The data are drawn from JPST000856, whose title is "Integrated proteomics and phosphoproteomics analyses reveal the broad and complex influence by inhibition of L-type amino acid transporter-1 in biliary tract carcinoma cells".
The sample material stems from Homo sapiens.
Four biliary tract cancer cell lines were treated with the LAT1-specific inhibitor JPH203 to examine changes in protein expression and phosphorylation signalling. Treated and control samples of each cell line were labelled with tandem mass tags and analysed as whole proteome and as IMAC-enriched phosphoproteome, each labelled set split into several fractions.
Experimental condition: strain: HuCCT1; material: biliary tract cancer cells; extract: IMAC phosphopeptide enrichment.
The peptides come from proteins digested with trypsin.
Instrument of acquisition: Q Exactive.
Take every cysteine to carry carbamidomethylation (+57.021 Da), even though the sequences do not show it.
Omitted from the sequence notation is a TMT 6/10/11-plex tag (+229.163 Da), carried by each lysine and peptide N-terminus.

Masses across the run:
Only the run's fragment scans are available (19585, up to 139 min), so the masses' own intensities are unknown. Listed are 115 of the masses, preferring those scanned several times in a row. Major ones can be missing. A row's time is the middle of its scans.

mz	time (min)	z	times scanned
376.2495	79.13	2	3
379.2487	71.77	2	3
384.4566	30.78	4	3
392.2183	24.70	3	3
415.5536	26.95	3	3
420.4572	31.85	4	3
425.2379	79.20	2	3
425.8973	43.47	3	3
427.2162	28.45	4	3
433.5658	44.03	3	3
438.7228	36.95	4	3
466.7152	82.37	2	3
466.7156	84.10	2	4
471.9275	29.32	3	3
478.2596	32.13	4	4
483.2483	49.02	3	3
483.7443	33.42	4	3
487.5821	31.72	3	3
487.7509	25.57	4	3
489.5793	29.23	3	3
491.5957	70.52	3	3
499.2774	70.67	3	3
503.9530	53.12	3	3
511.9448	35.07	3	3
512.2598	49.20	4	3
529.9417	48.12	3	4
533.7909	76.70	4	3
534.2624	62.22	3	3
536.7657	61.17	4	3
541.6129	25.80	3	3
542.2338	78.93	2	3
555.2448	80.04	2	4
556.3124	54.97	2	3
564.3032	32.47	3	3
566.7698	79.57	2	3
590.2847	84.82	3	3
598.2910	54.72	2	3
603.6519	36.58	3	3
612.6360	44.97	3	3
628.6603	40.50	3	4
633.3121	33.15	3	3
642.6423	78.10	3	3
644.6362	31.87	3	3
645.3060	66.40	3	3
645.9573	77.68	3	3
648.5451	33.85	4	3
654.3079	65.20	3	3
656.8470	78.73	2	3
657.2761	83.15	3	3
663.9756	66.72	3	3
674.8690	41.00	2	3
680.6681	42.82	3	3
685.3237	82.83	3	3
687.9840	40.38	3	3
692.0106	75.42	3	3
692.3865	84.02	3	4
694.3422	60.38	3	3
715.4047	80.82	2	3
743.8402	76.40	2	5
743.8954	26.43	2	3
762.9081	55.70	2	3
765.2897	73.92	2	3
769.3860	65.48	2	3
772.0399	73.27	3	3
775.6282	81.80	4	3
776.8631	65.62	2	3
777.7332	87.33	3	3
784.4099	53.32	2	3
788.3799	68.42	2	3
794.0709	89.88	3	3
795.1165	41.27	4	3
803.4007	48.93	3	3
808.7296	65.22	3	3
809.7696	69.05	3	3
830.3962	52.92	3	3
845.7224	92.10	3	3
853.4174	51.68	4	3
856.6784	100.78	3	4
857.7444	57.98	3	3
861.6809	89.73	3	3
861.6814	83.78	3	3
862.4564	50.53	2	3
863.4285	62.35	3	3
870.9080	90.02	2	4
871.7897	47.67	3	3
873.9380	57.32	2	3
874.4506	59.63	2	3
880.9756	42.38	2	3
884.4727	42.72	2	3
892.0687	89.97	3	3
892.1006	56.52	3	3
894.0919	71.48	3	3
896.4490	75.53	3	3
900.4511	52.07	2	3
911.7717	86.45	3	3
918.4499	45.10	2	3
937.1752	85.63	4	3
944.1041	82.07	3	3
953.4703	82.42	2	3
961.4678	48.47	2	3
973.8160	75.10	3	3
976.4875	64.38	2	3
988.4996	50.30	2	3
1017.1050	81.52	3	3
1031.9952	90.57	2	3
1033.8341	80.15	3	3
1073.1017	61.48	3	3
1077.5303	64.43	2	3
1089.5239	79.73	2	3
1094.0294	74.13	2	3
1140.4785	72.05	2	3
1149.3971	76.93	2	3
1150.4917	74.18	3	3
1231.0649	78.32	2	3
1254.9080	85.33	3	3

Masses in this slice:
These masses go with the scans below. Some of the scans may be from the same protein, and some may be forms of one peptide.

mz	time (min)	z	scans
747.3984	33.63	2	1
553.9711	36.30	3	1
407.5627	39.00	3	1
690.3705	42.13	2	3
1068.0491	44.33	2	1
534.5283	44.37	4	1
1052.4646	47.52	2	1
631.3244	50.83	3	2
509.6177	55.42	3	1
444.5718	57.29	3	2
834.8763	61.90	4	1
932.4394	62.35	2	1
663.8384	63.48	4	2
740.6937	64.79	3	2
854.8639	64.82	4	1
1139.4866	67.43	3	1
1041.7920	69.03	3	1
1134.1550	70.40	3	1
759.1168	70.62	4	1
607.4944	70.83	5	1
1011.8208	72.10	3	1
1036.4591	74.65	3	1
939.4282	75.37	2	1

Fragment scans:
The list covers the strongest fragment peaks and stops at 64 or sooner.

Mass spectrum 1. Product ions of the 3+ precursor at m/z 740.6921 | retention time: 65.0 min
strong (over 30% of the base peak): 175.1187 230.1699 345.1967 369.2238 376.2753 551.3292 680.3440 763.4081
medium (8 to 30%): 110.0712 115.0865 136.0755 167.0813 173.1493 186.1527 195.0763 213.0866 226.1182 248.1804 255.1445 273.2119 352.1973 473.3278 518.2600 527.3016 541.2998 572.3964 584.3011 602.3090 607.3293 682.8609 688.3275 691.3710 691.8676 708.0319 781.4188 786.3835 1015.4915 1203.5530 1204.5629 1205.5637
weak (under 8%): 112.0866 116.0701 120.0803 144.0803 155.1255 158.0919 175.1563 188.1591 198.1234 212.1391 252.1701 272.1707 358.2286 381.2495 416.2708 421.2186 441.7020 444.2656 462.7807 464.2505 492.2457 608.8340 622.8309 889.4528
Fragment annotation: no ion series assigned
Ranked matches: no peptide assigned

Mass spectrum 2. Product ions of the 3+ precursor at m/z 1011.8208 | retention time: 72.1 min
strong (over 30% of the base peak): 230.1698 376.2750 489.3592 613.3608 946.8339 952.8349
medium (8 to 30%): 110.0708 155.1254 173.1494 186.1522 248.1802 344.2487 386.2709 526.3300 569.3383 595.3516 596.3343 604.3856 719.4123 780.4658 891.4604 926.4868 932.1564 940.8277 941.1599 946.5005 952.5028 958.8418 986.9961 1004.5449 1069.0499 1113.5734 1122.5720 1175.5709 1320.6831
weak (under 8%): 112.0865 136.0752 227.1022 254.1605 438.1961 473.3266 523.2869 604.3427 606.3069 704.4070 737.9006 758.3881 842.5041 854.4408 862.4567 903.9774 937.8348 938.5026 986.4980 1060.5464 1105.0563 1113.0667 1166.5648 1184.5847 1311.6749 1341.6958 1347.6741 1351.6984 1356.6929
Fragment annotation:
* 376.28 = y1
* 489.36 = y2
* 604.39 = y3
* 719.41 = y4
* 891.46 = y6
* 1004.54 = y7
* 386.27 = b1
* 604.34 = b9 2+
* 526.33 = b3-H2O
* 613.36 = b4-H2O
* 737.90 = b13-NH3 2+
* 438.20 = int. PPEGG
* 112.09 = R-NH3 immonium
* 136.08 = Y immonium
* 230.17 = cleaved tag
Ranked matches:
1. RGTSPRPPEGGLGY(+79.97)S(+79.97)QLGDDDLK - 0.55
2. RGTS(+79.97)PRPPEGGLGYS(+79.97)QLGDDDLK - 0.25
3. RGTS(+79.97)PRPPEGGLGY(+79.97)SQLGDDDLK - 0.05
Localization is not certain.
Source protein: Cyclin-dependent kinase 11B (CDK11B, P21127) (or a close relative)

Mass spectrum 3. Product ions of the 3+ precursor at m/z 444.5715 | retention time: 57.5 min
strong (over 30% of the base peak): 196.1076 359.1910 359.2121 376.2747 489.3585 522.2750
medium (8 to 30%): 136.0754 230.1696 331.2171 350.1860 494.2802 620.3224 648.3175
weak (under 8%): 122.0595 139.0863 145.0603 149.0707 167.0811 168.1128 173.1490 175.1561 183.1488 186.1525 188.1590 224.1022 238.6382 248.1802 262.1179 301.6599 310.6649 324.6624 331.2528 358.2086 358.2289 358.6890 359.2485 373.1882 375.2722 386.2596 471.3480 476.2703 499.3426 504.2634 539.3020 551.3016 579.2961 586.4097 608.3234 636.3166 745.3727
Fragment annotation:
* 376.27 = y1
* 489.36 = y2
* 586.41 = y3
* 359.21 = b1
* 522.28 = b2
* 579.30 = b3
* 359.25 = y1-NH3
* 471.35 = y2-H2O
* 504.26 = b2-H2O
* 648.32 = b4-H3PO4
* 745.37 = b5-H3PO4
* 331.22 = a1
* 494.28 = a2
* 551.30 = a3
* 136.08 = Y immonium
* 230.17 = cleaved tag
Ranked matches:
1. EYGS(+79.97)PLK - 0.99
Source protein: Cyclin-dependent kinase 11B (CDK11B, P21127) (or a close relative)

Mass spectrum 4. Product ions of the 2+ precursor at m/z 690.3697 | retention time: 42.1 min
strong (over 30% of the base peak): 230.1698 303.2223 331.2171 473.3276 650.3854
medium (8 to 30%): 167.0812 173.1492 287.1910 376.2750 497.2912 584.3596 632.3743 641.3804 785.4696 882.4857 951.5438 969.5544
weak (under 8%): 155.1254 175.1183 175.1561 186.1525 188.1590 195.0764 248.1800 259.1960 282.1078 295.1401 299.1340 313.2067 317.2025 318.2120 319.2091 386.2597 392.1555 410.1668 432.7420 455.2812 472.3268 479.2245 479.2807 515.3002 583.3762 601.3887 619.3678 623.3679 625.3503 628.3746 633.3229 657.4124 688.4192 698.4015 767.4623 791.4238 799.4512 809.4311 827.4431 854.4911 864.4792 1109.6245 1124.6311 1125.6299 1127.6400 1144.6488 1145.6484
Fragment annotation:
* 376.28 = y1
* 473.33 = y2
* 601.39 = y3
* 688.42 = y4
* 785.47 = y5
* 331.22 = b1
* 583.38 = y3-H2O
* 584.36 = y3-NH3
* 767.46 = y5-H2O
* 854.49 = y6-H3PO4
* 951.54 = y7-H3PO4
* 497.29 = b3-H3PO4
* 809.43 = b6-H3PO4
* 303.22 = a1
* 641.38 = p-H3PO4 2+
* 230.17 = cleaved tag
Ranked matches:
1. TPS(+79.97)PSQPK - 0.95
Source protein: Sister chromatid cohesion protein PDS5 homolog B (PDS5B, Q9NTI5)

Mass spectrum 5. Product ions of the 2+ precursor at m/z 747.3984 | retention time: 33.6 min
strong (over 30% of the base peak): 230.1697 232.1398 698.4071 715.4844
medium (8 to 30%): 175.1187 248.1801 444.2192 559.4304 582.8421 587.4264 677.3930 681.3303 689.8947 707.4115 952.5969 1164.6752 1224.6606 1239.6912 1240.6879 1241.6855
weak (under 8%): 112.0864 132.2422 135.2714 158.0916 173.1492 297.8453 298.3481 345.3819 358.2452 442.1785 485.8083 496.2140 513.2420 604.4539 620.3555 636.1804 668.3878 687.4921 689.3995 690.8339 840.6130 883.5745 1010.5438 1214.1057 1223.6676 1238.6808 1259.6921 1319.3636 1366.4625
Fragment annotation:
* 175.12 = y1
* 232.14 = y2
* 444.22 = y4
* 587.43 = b1
* 715.48 = b2
* 883.57 = b4
* 158.09 = y1-NH3
* 513.24 = y5-H3PO4
* 681.33 = y7-H3PO4
* 952.60 = b5-H3PO4
* 1164.68 = b7-H3PO4
* 582.84 = b7-H3PO4 2+
* 559.43 = a1
* 687.49 = a2
* 698.41 = p-H3PO4 2+
* 112.09 = R-NH3 immonium
* 230.17 = cleaved tag
Ranked matches:
1. KQPAS(+79.97)PDGR - 0.99
Source protein: Arginine-glutamic acid dipeptide repeats protein (RERE, Q9P2R6)

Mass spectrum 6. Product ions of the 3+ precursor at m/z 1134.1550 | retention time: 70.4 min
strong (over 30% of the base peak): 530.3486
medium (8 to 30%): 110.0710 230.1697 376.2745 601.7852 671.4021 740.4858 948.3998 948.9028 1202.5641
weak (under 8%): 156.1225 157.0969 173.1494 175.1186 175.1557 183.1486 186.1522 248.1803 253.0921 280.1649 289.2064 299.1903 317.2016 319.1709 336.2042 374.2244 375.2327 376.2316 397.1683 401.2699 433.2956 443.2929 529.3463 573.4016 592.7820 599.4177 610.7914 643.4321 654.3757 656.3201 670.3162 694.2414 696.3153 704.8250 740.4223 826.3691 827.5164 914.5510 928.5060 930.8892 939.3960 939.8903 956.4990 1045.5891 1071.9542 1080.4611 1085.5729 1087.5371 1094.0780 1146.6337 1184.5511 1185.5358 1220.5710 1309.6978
Fragment annotation:
* 376.27 = y1
* 433.30 = y2
* 530.35 = y3
* 643.43 = y4
* 740.49 = y5
* 827.52 = y6
* 914.55 = y7
* 1045.59 = y8
* 1146.63 = y9
* 1309.70 = y10
* 443.29 = b2
* 671.40 = b4
* 336.20 = b4 2+
* 654.38 = b4-NH3
* 740.42 = b5-H3PO4
* 956.50 = b7-H3PO4
* 1087.54 = b8-H3PO4
* 1202.56 = b9-H3PO4
* 601.79 = b9-H3PO4 2+
* 670.32 = b10-H3PO4 2+
* 253.09 = int. DH
* 110.07 = H immonium
* 230.17 = cleaved tag
Ranked matches:
1. GRLDS(+79.97)SEMDHS(+79.97)ENEDYTMSSPLPGK - 0.65
2. GRLDSS(+79.97)EMDHS(+79.97)ENEDYTMSSPLPGK - 0.30
Localization is not certain.
Source protein: Sister chromatid cohesion protein PDS5 homolog B (PDS5B, Q9NTI5)

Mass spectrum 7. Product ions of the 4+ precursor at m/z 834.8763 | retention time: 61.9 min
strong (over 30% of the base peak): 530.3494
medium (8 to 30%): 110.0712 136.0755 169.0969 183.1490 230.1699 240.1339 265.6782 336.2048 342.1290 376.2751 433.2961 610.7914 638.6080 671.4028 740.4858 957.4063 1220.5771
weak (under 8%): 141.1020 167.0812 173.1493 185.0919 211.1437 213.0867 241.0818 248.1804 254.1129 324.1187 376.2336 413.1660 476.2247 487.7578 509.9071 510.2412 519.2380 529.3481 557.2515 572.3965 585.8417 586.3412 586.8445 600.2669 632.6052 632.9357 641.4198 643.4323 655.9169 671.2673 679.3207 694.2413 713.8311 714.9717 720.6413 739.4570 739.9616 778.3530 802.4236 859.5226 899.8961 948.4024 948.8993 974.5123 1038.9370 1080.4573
Fragment annotation:
* 376.28 = y1
* 433.30 = y2
* 530.35 = y3
* 265.68 = y3 2+
* 643.43 = y4
* 740.49 = y5
* 671.40 = b4
* 336.20 = b4 2+
* 974.51 = b7
* 487.76 = b7 2+
* 1220.58 = b9
* 610.79 = b9 2+
* 679.32 = b10 2+
* 671.27 = b15 3+
* 713.83 = b11-H3PO4 2+
* 778.35 = b12-H3PO4 2+
* 899.90 = b14-H3PO4 2+
* 957.41 = b15-H3PO4 2+
* 1038.94 = b16-H3PO4 2+
* 167.08 = int. SP-H2O
* 183.15 = int. PL-CO
* 185.09 = int. SP
* 211.14 = int. PL
* 110.07 = H immonium
* 136.08 = Y immonium
* 230.17 = cleaved tag
Ranked matches:
1. GRLDSSEMDHS(+79.97)ENEDYTM(+15.99)SSPLPGK - 0.99
Source protein: Sister chromatid cohesion protein PDS5 homolog B (PDS5B, Q9NTI5)

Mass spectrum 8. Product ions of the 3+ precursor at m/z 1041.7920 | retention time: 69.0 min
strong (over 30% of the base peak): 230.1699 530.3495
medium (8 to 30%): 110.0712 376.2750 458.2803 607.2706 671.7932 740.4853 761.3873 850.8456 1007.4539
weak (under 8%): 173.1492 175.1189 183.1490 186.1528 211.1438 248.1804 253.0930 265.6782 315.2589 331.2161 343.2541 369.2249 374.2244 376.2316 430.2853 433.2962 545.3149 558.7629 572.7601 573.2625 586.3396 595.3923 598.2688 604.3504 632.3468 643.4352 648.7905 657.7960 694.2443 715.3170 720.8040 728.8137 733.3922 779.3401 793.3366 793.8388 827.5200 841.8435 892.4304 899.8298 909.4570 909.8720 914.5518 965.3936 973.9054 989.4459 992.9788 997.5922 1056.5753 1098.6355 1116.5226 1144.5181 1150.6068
Against scan 7, the neutral mass is about 213.12 Da lighter. Shared peaks include scan 7's y1, y2, y3, y3 2+, y4 and y5. Shifted by that mass, divided by the ion's charge: that scan's b4 to 458.28 (b2 here), b7 to 761.39 (b5 here), b9 to 1007.45 (b7 here), b10 2+ to 572.76 (b8 2+ here).
Fragment annotation:
* 376.28 = y1
* 433.30 = y2
* 530.35 = y3
* 265.68 = y3 2+
* 643.44 = y4
* 740.49 = y5
* 827.52 = y6
* 914.55 = y7
* 343.25 = b1
* 458.28 = b2
* 545.31 = b3
* 632.35 = b4
* 761.39 = b5
* 892.43 = b6
* 1007.45 = b7
* 1144.52 = b8
* 572.76 = b8 2+
* 899.83 = b13 2+
* 997.59 = y8-CH4SO
* 1098.64 = y9-CH4SO
* 989.45 = b7-H2O
* 607.27 = b9-H3PO4 2+
* 671.79 = b10-H3PO4 2+
* 728.81 = b11-H3PO4 2+
* 793.34 = b12-H3PO4 2+
* 850.85 = b13-H3PO4 2+
* 315.26 = a1
* 430.29 = a2
* 604.35 = a4
* 733.39 = a5
* 1116.52 = a8
* 183.15 = int. PL-CO
* 211.14 = int. PL
* 253.09 = int. DH
* 110.07 = H immonium
* 230.17 = cleaved tag
* 573.26 = b8 2+ isotope
Ranked matches:
1. LDSSEMDHS(+79.97)ENEDYTM(+15.99)SSPLPGK - 0.99
Source protein: Sister chromatid cohesion protein PDS5 homolog B (PDS5B, Q9NTI5)

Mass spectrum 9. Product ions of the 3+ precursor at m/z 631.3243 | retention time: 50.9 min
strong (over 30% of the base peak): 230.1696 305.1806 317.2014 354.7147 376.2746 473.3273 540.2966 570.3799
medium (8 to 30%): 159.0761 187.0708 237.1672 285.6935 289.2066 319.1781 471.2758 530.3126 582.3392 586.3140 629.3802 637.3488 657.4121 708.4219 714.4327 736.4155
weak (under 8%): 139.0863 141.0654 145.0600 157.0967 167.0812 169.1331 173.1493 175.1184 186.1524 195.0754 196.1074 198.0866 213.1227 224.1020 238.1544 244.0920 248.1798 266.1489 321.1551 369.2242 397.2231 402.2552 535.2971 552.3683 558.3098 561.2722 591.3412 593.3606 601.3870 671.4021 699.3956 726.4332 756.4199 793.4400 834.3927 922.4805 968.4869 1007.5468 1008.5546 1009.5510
Fragment annotation:
* 376.27 = y1
* 473.33 = y2
* 237.17 = y2 2+
* 570.38 = y3
* 285.69 = y3 2+
* 657.41 = y4
* 714.43 = y5
* 317.20 = b1
* 471.28 = b3
* 834.39 = b6
* 552.37 = y3-H2O
* 540.30 = b4-H3PO4
* 637.35 = b5-H3PO4
* 736.42 = b6-H3PO4
* 793.44 = b7-H3PO4
* 922.48 = b8-H3PO4
* 289.21 = a1
* 141.07 = int. GT-H2O
* 145.06 = int. GS
* 157.10 = int. VG
* 159.08 = int. GT
* 187.07 = int. GE
* 244.09 = int. GEG
* 230.17 = cleaved tag
Ranked matches:
1. SPGS(+79.97)PVGEGTGSPPK - 0.99
Source protein: Alpha-adducin (ADD1, P35611)

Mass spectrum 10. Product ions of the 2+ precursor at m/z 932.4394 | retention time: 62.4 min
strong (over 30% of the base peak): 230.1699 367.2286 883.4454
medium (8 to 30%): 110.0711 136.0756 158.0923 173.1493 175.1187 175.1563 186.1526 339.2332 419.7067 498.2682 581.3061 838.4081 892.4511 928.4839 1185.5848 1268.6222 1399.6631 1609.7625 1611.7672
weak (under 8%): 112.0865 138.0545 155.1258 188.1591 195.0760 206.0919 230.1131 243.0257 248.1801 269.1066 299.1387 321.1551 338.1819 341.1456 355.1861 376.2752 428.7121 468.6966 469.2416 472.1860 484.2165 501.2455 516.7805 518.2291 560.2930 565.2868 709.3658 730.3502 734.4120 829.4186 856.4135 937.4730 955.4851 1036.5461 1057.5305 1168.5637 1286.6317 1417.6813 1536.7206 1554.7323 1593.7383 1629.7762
Fragment annotation:
* 175.12 = y1
* 338.18 = y2
* 501.25 = y3
* 730.35 = y5
* 829.42 = y6
* 928.48 = y7
* 1057.53 = y8
* 1185.58 = y9
* 367.23 = b1
* 498.27 = b2
* 518.23 = b6 2+
* 158.09 = y1-NH3
* 321.16 = y2-NH3
* 484.22 = y3-NH3
* 1168.56 = y9-NH3
* 1268.62 = y10-H3PO4
* 1399.66 = y11-H3PO4
* 581.31 = b3-H3PO4
* 709.37 = b4-H3PO4
* 838.41 = b5-H3PO4
* 937.47 = b6-H3PO4
* 469.24 = b6-H3PO4 2+
* 1036.55 = b7-H3PO4
* 339.23 = a1
* 883.45 = p-H3PO4 2+
* 230.11 = int. TQ
* 110.07 = H immonium
* 112.09 = R-NH3 immonium
* 136.08 = Y immonium
* 230.17 = cleaved tag
Ranked matches:
1. HMT(+79.97)QEVVTQYYR - 0.99
Source protein: Serine/threonine-protein kinase NLK (NLK, Q9UBE8)

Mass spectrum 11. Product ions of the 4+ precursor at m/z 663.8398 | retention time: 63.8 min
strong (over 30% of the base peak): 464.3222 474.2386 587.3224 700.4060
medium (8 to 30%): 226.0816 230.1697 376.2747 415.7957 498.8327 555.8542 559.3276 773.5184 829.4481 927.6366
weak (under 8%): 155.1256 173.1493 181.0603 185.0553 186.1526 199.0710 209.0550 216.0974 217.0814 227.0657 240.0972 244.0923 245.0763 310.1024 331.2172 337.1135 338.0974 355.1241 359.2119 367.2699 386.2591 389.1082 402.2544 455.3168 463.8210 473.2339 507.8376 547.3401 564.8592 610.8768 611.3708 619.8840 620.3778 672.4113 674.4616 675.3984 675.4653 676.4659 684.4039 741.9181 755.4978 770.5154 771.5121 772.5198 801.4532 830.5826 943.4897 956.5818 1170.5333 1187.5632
Fragment annotation:
* 376.27 = y1
* 367.27 = y2 2+
* 830.58 = y3
* 415.80 = y3 2+
* 927.64 = y4
* 464.32 = y4 2+
* 359.21 = b1
* 474.24 = b2
* 587.32 = b3
* 700.41 = b4
* 829.45 = b5
* 943.49 = b6
* 1187.56 = b8
* 498.83 = y5-H3PO4 2+
* 555.85 = y6-H3PO4 2+
* 619.88 = y7-H3PO4 2+
* 684.40 = y8-H3PO4 2+
* 741.92 = y9-H3PO4 2+
* 1170.53 = b8-NH3
* 331.22 = a1
* 559.33 = a3
* 672.41 = a4
* 801.45 = a5
* 216.10 = int. EN-CO
* 217.08 = int. ED-CO
* 226.08 = int. EN-H2O
* 227.07 = int. ED-H2O
* 244.09 = int. EN
* 245.08 = int. ED
* 455.32 = int. PK
* 230.17 = cleaved tag
Ranked matches:
1. EDILENEDEQNS(+79.97)PPKK - 0.99
Source protein: Sister chromatid cohesion protein PDS5 homolog B (PDS5B, Q9NTI5)

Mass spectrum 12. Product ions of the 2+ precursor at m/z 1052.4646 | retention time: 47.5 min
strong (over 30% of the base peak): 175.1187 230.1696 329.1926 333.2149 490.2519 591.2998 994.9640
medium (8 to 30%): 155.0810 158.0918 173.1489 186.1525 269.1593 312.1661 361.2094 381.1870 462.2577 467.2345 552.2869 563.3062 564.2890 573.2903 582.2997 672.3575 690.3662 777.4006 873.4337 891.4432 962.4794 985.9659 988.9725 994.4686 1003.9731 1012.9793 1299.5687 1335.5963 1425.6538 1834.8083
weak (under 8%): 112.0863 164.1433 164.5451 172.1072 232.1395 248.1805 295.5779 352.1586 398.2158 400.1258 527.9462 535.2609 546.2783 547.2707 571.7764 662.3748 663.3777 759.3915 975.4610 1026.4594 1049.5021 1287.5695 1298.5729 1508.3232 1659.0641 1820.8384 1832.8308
Fragment annotation:
* 175.12 = y1
* 232.14 = y2
* 329.19 = y3
* 361.21 = b1
* 490.25 = b2
* 591.30 = b3
* 690.37 = b4
* 777.40 = b5
* 891.44 = b6
* 962.48 = b7
* 1049.50 = b8
* 158.09 = y1-NH3
* 312.17 = y3-NH3
* 398.22 = y4-H3PO4
* 582.30 = y6-H3PO4
* 573.29 = b3-H2O
* 672.36 = b4-H2O
* 759.39 = b5-H2O
* 873.43 = b6-H2O
* 333.21 = a1
* 462.26 = a2
* 563.31 = a3
* 662.37 = a4
* 155.08 = int. PG
* 112.09 = R-NH3 immonium
* 230.17 = cleaved tag
Ranked matches:
1. METVSNASSSSNPSS(+79.97)PGR - 0.95
Source protein: Sister chromatid cohesion protein PDS5 homolog B (PDS5B, Q9NTI5)

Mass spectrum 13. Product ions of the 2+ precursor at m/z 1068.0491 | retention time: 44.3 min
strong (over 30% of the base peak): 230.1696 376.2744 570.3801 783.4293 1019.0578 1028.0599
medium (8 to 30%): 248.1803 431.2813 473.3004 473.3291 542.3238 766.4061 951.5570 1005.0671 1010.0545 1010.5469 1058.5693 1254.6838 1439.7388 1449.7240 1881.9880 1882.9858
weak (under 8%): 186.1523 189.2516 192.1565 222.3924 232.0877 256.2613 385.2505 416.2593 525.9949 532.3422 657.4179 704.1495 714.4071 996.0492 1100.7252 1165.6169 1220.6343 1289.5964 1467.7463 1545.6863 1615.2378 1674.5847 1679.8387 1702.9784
Relative to scan 9, this peptide measures about 243.13 Da heavier. The peaks in common include that scan's y1, y2, y3 and y4. Moved by the same mass: scan 9's b3 to 714.41 (b5 here).
Fragment annotation:
* 376.27 = y1
* 473.33 = y2
* 570.38 = y3
* 657.42 = y4
* 1058.57 = y9
* 1254.68 = y11
* 473.30 = b2
* 714.41 = b5
* 542.32 = b3-H2O
* 783.43 = b6-H3PO4
* 1165.62 = b10-H3PO4
* 1467.75 = b14-H3PO4
* 532.34 = a3
* 1019.06 = p-H3PO4 2+
* 230.17 = cleaved tag
Ranked matches:
1. SRSPGS(+79.97)PVGEGTGSPPK - 0.90
2. SRS(+79.97)PGSPVGEGTGSPPK - 0.05
Localization is not certain.
Source protein: Alpha-adducin (ADD1, P35611)

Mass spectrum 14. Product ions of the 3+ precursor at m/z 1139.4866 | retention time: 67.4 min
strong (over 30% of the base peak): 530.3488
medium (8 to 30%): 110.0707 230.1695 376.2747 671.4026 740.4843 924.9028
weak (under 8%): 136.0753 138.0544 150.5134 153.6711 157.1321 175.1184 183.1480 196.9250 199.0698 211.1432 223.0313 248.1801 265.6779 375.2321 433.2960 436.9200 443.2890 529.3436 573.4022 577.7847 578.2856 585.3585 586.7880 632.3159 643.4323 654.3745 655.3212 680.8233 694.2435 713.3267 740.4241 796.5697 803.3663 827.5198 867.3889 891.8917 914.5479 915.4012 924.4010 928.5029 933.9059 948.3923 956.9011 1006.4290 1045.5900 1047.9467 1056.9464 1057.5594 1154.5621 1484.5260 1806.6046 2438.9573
Fragment annotation:
* 376.27 = y1
* 433.30 = y2
* 530.35 = y3
* 265.68 = y3 2+
* 643.43 = y4
* 740.48 = y5
* 827.52 = y6
* 914.55 = y7
* 1045.59 = y8
* 443.29 = b2
* 671.40 = b4
* 654.37 = b4-NH3
* 740.42 = b5-H2O
* 183.15 = int. PL-CO
* 211.14 = int. PL
* 110.07 = H immonium
* 136.08 = Y immonium
* 230.17 = cleaved tag
Ranked matches:
1. GRLDSS(+79.97)EM(+15.99)DHS(+79.97)ENEDYTMSSPLPGK - 0.10
2. GRLDS(+79.97)S(+79.97)EM(+15.99)DHSENEDYTMSSPLPGK - 0.10
3. GRLDS(+79.97)SEM(+15.99)DHS(+79.97)ENEDYTMSSPLPGK - 0.10
4. GRLDSS(+79.97)EM(+15.99)DHSENEDYT(+79.97)MSSPLPGK - 0.10
Localization is not certain.
Source protein: Sister chromatid cohesion protein PDS5 homolog B (PDS5B, Q9NTI5), if the peptide is right

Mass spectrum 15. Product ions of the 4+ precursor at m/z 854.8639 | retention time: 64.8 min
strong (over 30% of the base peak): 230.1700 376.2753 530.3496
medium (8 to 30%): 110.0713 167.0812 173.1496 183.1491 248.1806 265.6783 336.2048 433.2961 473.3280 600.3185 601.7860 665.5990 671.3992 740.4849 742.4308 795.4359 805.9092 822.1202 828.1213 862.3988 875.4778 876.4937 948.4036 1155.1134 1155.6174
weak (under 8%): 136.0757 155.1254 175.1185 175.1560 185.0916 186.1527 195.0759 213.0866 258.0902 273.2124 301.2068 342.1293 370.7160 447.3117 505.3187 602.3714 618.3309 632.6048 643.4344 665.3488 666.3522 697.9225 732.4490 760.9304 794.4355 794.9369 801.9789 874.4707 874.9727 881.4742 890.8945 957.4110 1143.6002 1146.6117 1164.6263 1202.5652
Fragment annotation:
* 376.28 = y1
* 433.30 = y2
* 530.35 = y3
* 265.68 = y3 2+
* 643.43 = y4
* 740.48 = y5
* 671.40 = b4
* 336.20 = b4 2+
* 370.72 = b5-H3PO4 2+
* 1202.57 = b9-H3PO4
* 601.79 = b9-H3PO4 2+
* 957.41 = b15-H3PO4 2+
* 110.07 = H immonium
* 136.08 = Y immonium
* 230.17 = cleaved tag
Ranked matches:
1. GRLDS(+79.97)SEMDHSENEDYTM(+15.99)SS(+79.97)PLPGK - 0.40
2. GRLDS(+79.97)SEMDHSENEDY(+79.97)TM(+15.99)SSPLPGK - 0.20
3. GRLDS(+79.97)SEMDHSENEDYTM(+15.99)S(+79.97)SPLPGK - 0.10
4. GRLDS(+79.97)SEMDHSENEDYT(+79.97)M(+15.99)SSPLPGK - 0.05
Localization is not certain.
Source protein: Sister chromatid cohesion protein PDS5 homolog B (PDS5B, Q9NTI5), if the peptide is right

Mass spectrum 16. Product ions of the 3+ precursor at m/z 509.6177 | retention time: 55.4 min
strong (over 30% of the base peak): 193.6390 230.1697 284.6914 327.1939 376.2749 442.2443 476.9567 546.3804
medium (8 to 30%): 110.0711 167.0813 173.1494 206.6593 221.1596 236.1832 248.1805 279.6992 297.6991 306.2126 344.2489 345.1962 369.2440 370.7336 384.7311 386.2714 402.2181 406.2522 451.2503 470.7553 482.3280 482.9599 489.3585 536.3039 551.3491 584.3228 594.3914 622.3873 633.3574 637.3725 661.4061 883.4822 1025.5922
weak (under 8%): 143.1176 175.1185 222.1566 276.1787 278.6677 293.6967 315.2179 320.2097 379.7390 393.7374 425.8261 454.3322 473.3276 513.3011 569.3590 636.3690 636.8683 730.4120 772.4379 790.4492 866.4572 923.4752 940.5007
Fragment annotation:
* 376.27 = y1
* 489.36 = y2
* 546.38 = y3
* 661.41 = y4
* 790.45 = y5
* 386.27 = b1
* 193.64 = b1 2+
* 772.44 = y5-H2O
* 482.33 = b2-NH3
* 284.69 = b3-H3PO4 2+
* 320.21 = b4-H3PO4 2+
* 384.73 = b5-H3PO4 2+
* 883.48 = b6-H3PO4
* 442.24 = b6-H3PO4 2+
* 940.50 = b7-H3PO4
* 470.76 = b7-H3PO4 2+
* 476.96 = p-H3PO4 3+
* 230.17 = cleaved tag
Ranked matches:
1. RIS(+79.97)AEDGLK - 0.99
Source protein: Cyclin-dependent kinase 11B (CDK11B, P21127) (or a close relative)

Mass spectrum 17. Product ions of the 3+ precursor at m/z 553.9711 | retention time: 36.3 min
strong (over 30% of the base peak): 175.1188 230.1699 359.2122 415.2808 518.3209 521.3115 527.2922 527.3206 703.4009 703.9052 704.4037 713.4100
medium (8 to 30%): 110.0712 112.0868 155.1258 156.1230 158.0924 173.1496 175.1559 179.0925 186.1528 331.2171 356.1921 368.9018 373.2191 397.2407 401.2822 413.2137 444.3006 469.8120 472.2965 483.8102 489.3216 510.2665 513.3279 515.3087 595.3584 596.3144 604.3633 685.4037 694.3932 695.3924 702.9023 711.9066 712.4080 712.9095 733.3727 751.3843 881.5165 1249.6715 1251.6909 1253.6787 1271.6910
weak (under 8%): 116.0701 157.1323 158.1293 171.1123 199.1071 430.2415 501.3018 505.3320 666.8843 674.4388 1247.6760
Fragment annotation:
* 175.12 = y1
* 373.22 = y3
* 430.24 = y4
* 527.29 = y5
* 359.21 = b1
* 472.30 = b2
* 415.28 = b3 2+
* 483.81 = b4 2+
* 158.09 = y1-NH3
* 356.19 = y3-NH3
* 413.21 = y4-NH3
* 510.27 = y5-NH3
* 596.31 = y6-H3PO4
* 733.37 = y7-H3PO4
* 518.32 = b5-H3PO4 2+
* 595.36 = b7-H3PO4 2+
* 331.22 = a1
* 444.30 = a2
* 521.31 = p-H3PO4 3+
* 171.11 = int. PT-CO
* 199.11 = int. PT
* 110.07 = H immonium
* 112.09 = R-NH3 immonium
* 230.17 = cleaved tag
Ranked matches:
1. EIKHS(+79.97)PGPTR - 0.99
Source protein: Optineurin (OPTN, Q96CV9)

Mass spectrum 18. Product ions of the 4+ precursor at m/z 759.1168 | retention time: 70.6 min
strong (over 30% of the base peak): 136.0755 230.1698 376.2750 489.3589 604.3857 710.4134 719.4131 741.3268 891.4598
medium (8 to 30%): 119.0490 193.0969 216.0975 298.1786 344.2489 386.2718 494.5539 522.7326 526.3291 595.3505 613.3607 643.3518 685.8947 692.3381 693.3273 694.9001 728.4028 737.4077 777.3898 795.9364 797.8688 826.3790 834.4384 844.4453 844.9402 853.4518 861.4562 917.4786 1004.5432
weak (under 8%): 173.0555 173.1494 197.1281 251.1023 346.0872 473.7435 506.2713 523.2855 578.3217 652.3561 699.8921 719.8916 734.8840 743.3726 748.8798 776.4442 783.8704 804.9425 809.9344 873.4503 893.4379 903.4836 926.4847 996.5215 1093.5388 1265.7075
Fragment annotation:
* 376.28 = y1
* 489.36 = y2
* 604.39 = y3
* 719.41 = y4
* 834.44 = y5
* 891.46 = y6
* 1004.54 = y7
* 386.27 = b1
* 522.73 = b6 2+
* 741.33 = b11 2+
* 494.55 = b11 3+
* 797.87 = b12 2+
* 826.38 = b13 2+
* 873.45 = y6-H2O
* 526.33 = b3-H3PO4
* 693.33 = b4-H3PO4
* 473.74 = b6-H3PO4 2+
* 692.34 = b11-H3PO4 2+
* 748.88 = b12-H3PO4 2+
* 777.39 = b13-H3PO4 2+
* 173.06 = int. GD
* 216.10 = int. SQ
* 251.10 = int. YS
* 346.09 = int. DDD
* 136.08 = Y immonium
* 230.17 = cleaved tag
Ranked matches:
1. RGT(+79.97)S(+79.97)PRPPEGGLGYSQLGDDDLK - 0.99
Source protein: Cyclin-dependent kinase 11B (CDK11B, P21127) (or a close relative)

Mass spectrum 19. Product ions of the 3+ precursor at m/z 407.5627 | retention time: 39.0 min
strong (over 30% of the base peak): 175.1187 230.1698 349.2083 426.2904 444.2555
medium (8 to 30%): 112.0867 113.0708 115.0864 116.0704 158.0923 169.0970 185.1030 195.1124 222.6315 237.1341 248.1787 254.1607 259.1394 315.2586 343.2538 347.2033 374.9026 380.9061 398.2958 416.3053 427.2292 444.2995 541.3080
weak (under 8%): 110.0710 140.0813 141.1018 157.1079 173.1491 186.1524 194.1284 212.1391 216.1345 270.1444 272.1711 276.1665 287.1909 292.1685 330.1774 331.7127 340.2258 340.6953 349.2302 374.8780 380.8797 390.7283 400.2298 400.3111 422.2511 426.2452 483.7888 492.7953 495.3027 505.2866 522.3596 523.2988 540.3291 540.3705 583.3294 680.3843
Fragment annotation:
* 175.12 = y1
* 276.17 = y2
* 347.20 = y3
* 444.26 = y4
* 222.63 = y4 2+
* 349.21 = y6 2+
* 343.25 = b1
* 157.11 = y1-H2O
* 158.09 = y1-NH3
* 259.14 = y2-NH3
* 330.18 = y3-NH3
* 426.25 = y4-H2O
* 427.23 = y4-NH3
* 583.33 = y5-NH3
* 292.17 = y5-NH3 2+
* 680.38 = y6-NH3
* 340.70 = y6-NH3 2+
* 390.73 = y7-H3PO4 2+
* 426.29 = b2-H3PO4
* 340.23 = b4-H3PO4 2+
* 315.26 = a1
* 374.90 = p-H3PO4 3+
* 141.10 = int. PA-CO
* 169.10 = int. PA
* 254.16 = int. PR
* 270.14 = int. PAT
* 422.25 = int. PRPA
* 523.30 = int. PRPAT
* 112.09 = R-NH3 immonium
* 230.17 = cleaved tag
Ranked matches:
1. LT(+79.97)PRPATR - 0.99
Source protein: Nuclear pore complex protein Nup98-Nup96 (NUP98, P52948)

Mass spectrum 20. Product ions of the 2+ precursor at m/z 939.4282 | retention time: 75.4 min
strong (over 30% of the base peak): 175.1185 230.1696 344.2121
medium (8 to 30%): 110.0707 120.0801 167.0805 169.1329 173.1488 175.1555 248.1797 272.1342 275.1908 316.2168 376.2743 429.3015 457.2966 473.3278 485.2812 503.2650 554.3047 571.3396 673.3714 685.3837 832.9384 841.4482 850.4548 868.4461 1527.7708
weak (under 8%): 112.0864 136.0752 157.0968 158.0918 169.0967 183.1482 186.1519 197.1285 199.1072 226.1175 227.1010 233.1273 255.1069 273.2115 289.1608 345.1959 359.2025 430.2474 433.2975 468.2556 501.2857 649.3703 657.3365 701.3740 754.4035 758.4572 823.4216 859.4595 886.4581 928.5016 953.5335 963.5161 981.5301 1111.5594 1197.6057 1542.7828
Fragment annotation:
* 175.12 = y1
* 289.16 = y2
* 485.28 = y4
* 344.21 = b1
* 457.30 = b2
* 571.34 = b3
* 685.38 = b4
* 158.09 = y1-NH3
* 272.13 = y2-NH3
* 468.26 = y4-NH3
* 701.37 = y6-H3PO4
* 928.50 = y8-H3PO4
* 754.40 = b5-H3PO4
* 868.45 = b6-H3PO4
* 981.53 = b7-H3PO4
* 316.22 = a1
* 429.30 = a2
* 112.09 = R-NH3 immonium
* 120.08 = F immonium
* 230.17 = cleaved tag
Ranked matches:
1. NLNNS(+79.97)NLFS(+79.97)PVNR - 0.99
Source protein: Nuclear pore complex protein Nup98-Nup96 (NUP98, P52948)

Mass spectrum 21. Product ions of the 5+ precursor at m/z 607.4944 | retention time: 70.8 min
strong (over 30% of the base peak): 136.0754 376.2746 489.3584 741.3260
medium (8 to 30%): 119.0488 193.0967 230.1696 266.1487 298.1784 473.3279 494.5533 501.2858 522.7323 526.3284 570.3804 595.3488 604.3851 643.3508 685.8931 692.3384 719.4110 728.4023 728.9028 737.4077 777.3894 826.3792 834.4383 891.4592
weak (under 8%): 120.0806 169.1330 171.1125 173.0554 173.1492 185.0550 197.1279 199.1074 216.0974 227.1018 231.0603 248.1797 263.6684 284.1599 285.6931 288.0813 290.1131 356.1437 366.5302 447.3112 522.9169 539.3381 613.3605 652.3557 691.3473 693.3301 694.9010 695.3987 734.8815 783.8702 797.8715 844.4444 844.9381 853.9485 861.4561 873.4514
The same neutral mass as scan 18, in a different charge state and at about the same time. Shared peaks include that scan's b12 2+, b13 2+, y1, y2, y3, y4, y5 and y6.
Fragment annotation:
* 376.27 = y1
* 489.36 = y2
* 604.39 = y3
* 719.41 = y4
* 834.44 = y5
* 891.46 = y6
* 522.73 = b6 2+
* 741.33 = b11 2+
* 494.55 = b11 3+
* 797.87 = b12 2+
* 826.38 = b13 2+
* 873.45 = y6-H2O
* 526.33 = b3-H3PO4
* 263.67 = b3-H3PO4 2+
* 693.33 = b4-H3PO4
* 692.34 = b11-H3PO4 2+
* 777.39 = b13-H3PO4 2+
* 171.11 = int. GL
* 173.06 = int. GD
* 199.11 = int. PE-CO
* 216.10 = int. SQ
* 227.10 = int. PE
* 231.06 = int. DD
* 288.08 = int. GDD
* 136.08 = Y immonium
* 230.17 = cleaved tag
Ranked matches:
1. RGT(+79.97)S(+79.97)PRPPEGGLGYSQLGDDDLK - 0.99
Source protein: Cyclin-dependent kinase 11B (CDK11B, P21127) (or a close relative)

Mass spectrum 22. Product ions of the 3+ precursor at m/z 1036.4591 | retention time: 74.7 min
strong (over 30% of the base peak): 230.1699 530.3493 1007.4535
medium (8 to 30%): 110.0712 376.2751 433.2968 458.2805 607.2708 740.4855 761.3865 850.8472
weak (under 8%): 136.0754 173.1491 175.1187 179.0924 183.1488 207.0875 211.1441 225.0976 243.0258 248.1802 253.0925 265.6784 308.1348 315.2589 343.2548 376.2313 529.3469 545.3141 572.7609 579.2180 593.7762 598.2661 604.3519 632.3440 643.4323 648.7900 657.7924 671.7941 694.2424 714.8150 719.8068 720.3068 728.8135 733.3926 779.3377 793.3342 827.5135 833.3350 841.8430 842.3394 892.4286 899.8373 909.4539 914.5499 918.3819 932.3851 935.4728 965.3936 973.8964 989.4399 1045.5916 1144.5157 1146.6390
Relative to scan 8, this peptide measures about 16.00 Da lighter. Recurring here: that scan's y1, y2, y3, y3 2+, y4, y5, y6 and y7.
Fragment annotation:
* 376.28 = y1
* 433.30 = y2
* 530.35 = y3
* 265.68 = y3 2+
* 643.43 = y4
* 740.49 = y5
* 827.51 = y6
* 914.55 = y7
* 1045.59 = y8
* 1146.64 = y9
* 343.25 = b1
* 458.28 = b2
* 545.31 = b3
* 632.34 = b4
* 761.39 = b5
* 892.43 = b6
* 1007.45 = b7
* 1144.52 = b8
* 572.76 = b8 2+
* 899.84 = b13 2+
* 989.44 = b7-H2O
* 607.27 = b9-H3PO4 2+
* 671.79 = b10-H3PO4 2+
* 728.81 = b11-H3PO4 2+
* 793.33 = b12-H3PO4 2+
* 850.85 = b13-H3PO4 2+
* 932.39 = b14-H3PO4 2+
* 315.26 = a1
* 604.35 = a4
* 733.39 = a5
* 183.15 = int. PL-CO
* 211.14 = int. PL
* 225.10 = int. DH-CO
* 253.09 = int. DH
* 110.07 = H immonium
* 136.08 = Y immonium
* 230.17 = cleaved tag
Ranked matches:
1. LDSSEMDHS(+79.97)ENEDYTMSSPLPGK - 0.99
Source protein: Sister chromatid cohesion protein PDS5 homolog B (PDS5B, Q9NTI5)

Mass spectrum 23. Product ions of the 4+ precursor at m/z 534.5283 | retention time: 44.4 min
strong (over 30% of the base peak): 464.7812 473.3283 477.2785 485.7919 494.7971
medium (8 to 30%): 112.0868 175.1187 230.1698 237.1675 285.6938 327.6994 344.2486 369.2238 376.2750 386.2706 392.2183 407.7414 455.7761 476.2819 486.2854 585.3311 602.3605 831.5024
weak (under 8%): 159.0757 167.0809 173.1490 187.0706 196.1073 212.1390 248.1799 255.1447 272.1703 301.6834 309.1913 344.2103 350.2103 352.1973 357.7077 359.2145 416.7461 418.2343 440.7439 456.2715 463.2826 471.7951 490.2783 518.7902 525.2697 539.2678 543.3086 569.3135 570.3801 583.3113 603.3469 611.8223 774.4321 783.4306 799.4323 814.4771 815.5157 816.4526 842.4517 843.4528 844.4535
Same neutral mass as scan 13, at another charge and at about the same time. Recurring here: scan 13's y1, y2 and y3.
Fragment annotation:
* 376.28 = y1
* 473.33 = y2
* 237.17 = y2 2+
* 570.38 = y3
* 285.69 = y3 2+
* 357.71 = b5 2+
* 539.27 = b8 2+
* 456.27 = b2-NH3
* 543.31 = b3-NH3
* 783.43 = b6-H3PO4
* 392.22 = b6-H3PO4 2+
* 440.74 = b7-H3PO4 2+
* 490.28 = b8-H3PO4 2+
* 518.79 = b9-H3PO4 2+
* 583.31 = b10-H3PO4 2+
* 611.82 = b11-H3PO4 2+
* 112.09 = R-NH3 immonium
* 230.17 = cleaved tag
Ranked matches:
1. SRSPGS(+79.97)PVGEGTGSPPK - 0.98
Source protein: Alpha-adducin (ADD1, P35611)

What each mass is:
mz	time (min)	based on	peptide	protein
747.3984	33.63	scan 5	KQPAS(+79.97)PDGR	RERE
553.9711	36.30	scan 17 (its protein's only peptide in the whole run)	EIKHS(+79.97)PGPTR	OPTN (rests on one peptide)
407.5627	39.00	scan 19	LT(+79.97)PRPATR	NUP98
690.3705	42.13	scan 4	TPS(+79.97)PSQPK	PDS5B
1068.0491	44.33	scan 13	SRSPGS(+79.97)PVGEGTGSPPK (site uncertain)	ADD1
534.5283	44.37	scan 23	SRSPGS(+79.97)PVGEGTGSPPK	ADD1
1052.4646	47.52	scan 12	METVSNASSSSNPSS(+79.97)PGR	PDS5B
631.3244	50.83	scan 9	SPGS(+79.97)PVGEGTGSPPK	ADD1
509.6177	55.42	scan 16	RIS(+79.97)AEDGLK	CDK11B (or a close relative)
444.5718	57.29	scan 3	EYGS(+79.97)PLK	CDK11B (or a close relative)
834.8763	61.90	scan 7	GRLDSSEMDHS(+79.97)ENEDYTM(+15.99)SSPLPGK	PDS5B
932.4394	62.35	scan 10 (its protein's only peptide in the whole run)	HMT(+79.97)QEVVTQYYR	NLK (rests on one peptide)
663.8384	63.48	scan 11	EDILENEDEQNS(+79.97)PPKK	PDS5B
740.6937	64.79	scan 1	unknown	-
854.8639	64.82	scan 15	GRLDS(+79.97)SEMDHSENEDYTM(+15.99)SS(+79.97)PLPGK (only a guess)	PDS5B, if the peptide is right
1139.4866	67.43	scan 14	GRLDSS(+79.97)EM(+15.99)DHS(+79.97)ENEDYTMSSPLPGK (only a guess)	PDS5B, if the peptide is right
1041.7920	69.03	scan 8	LDSSEMDHS(+79.97)ENEDYTM(+15.99)SSPLPGK	PDS5B
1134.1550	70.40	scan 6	GRLDS(+79.97)SEMDHS(+79.97)ENEDYTMSSPLPGK (site uncertain)	PDS5B
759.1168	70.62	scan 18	RGT(+79.97)S(+79.97)PRPPEGGLGYSQLGDDDLK	CDK11B (or a close relative)
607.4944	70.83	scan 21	RGT(+79.97)S(+79.97)PRPPEGGLGYSQLGDDDLK	CDK11B (or a close relative)
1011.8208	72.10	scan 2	RGTSPRPPEGGLGY(+79.97)S(+79.97)QLGDDDLK (site uncertain)	CDK11B (or a close relative)
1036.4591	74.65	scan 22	LDSSEMDHS(+79.97)ENEDYTMSSPLPGK	PDS5B
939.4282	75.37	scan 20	NLNNS(+79.97)NLFS(+79.97)PVNR	NUP98

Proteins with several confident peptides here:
- Scans 2, 3, 16, 18 and 21: 3 peptides of Cyclin-dependent kinase 11B (CDK11B, P21127). These scans cover residues 586-592, 711-719 and 749-771 of its 795 residues. Each could also come from a close relative.
- Scans 4, 6, 7, 8, 11, 12 and 22: 5 peptides of Sister chromatid cohesion protein PDS5 homolog B (PDS5B, Q9NTI5). These scans cover residues 1152-1169, 1172-1196, 1272-1287 and 1381-1388 of its 1447 residues. Scans 14 and 15 may belong here too.
- Scans 9, 13 and 23: 2 peptides of Alpha-adducin (ADD1, P35611). These scans cover residues 353-369 of its 737 residues.
- Scans 19 and 20: 2 peptides of Nuclear pore complex protein Nup98-Nup96 (NUP98, P52948). These scans cover residues 552-559 and 604-616 of its 1817 residues.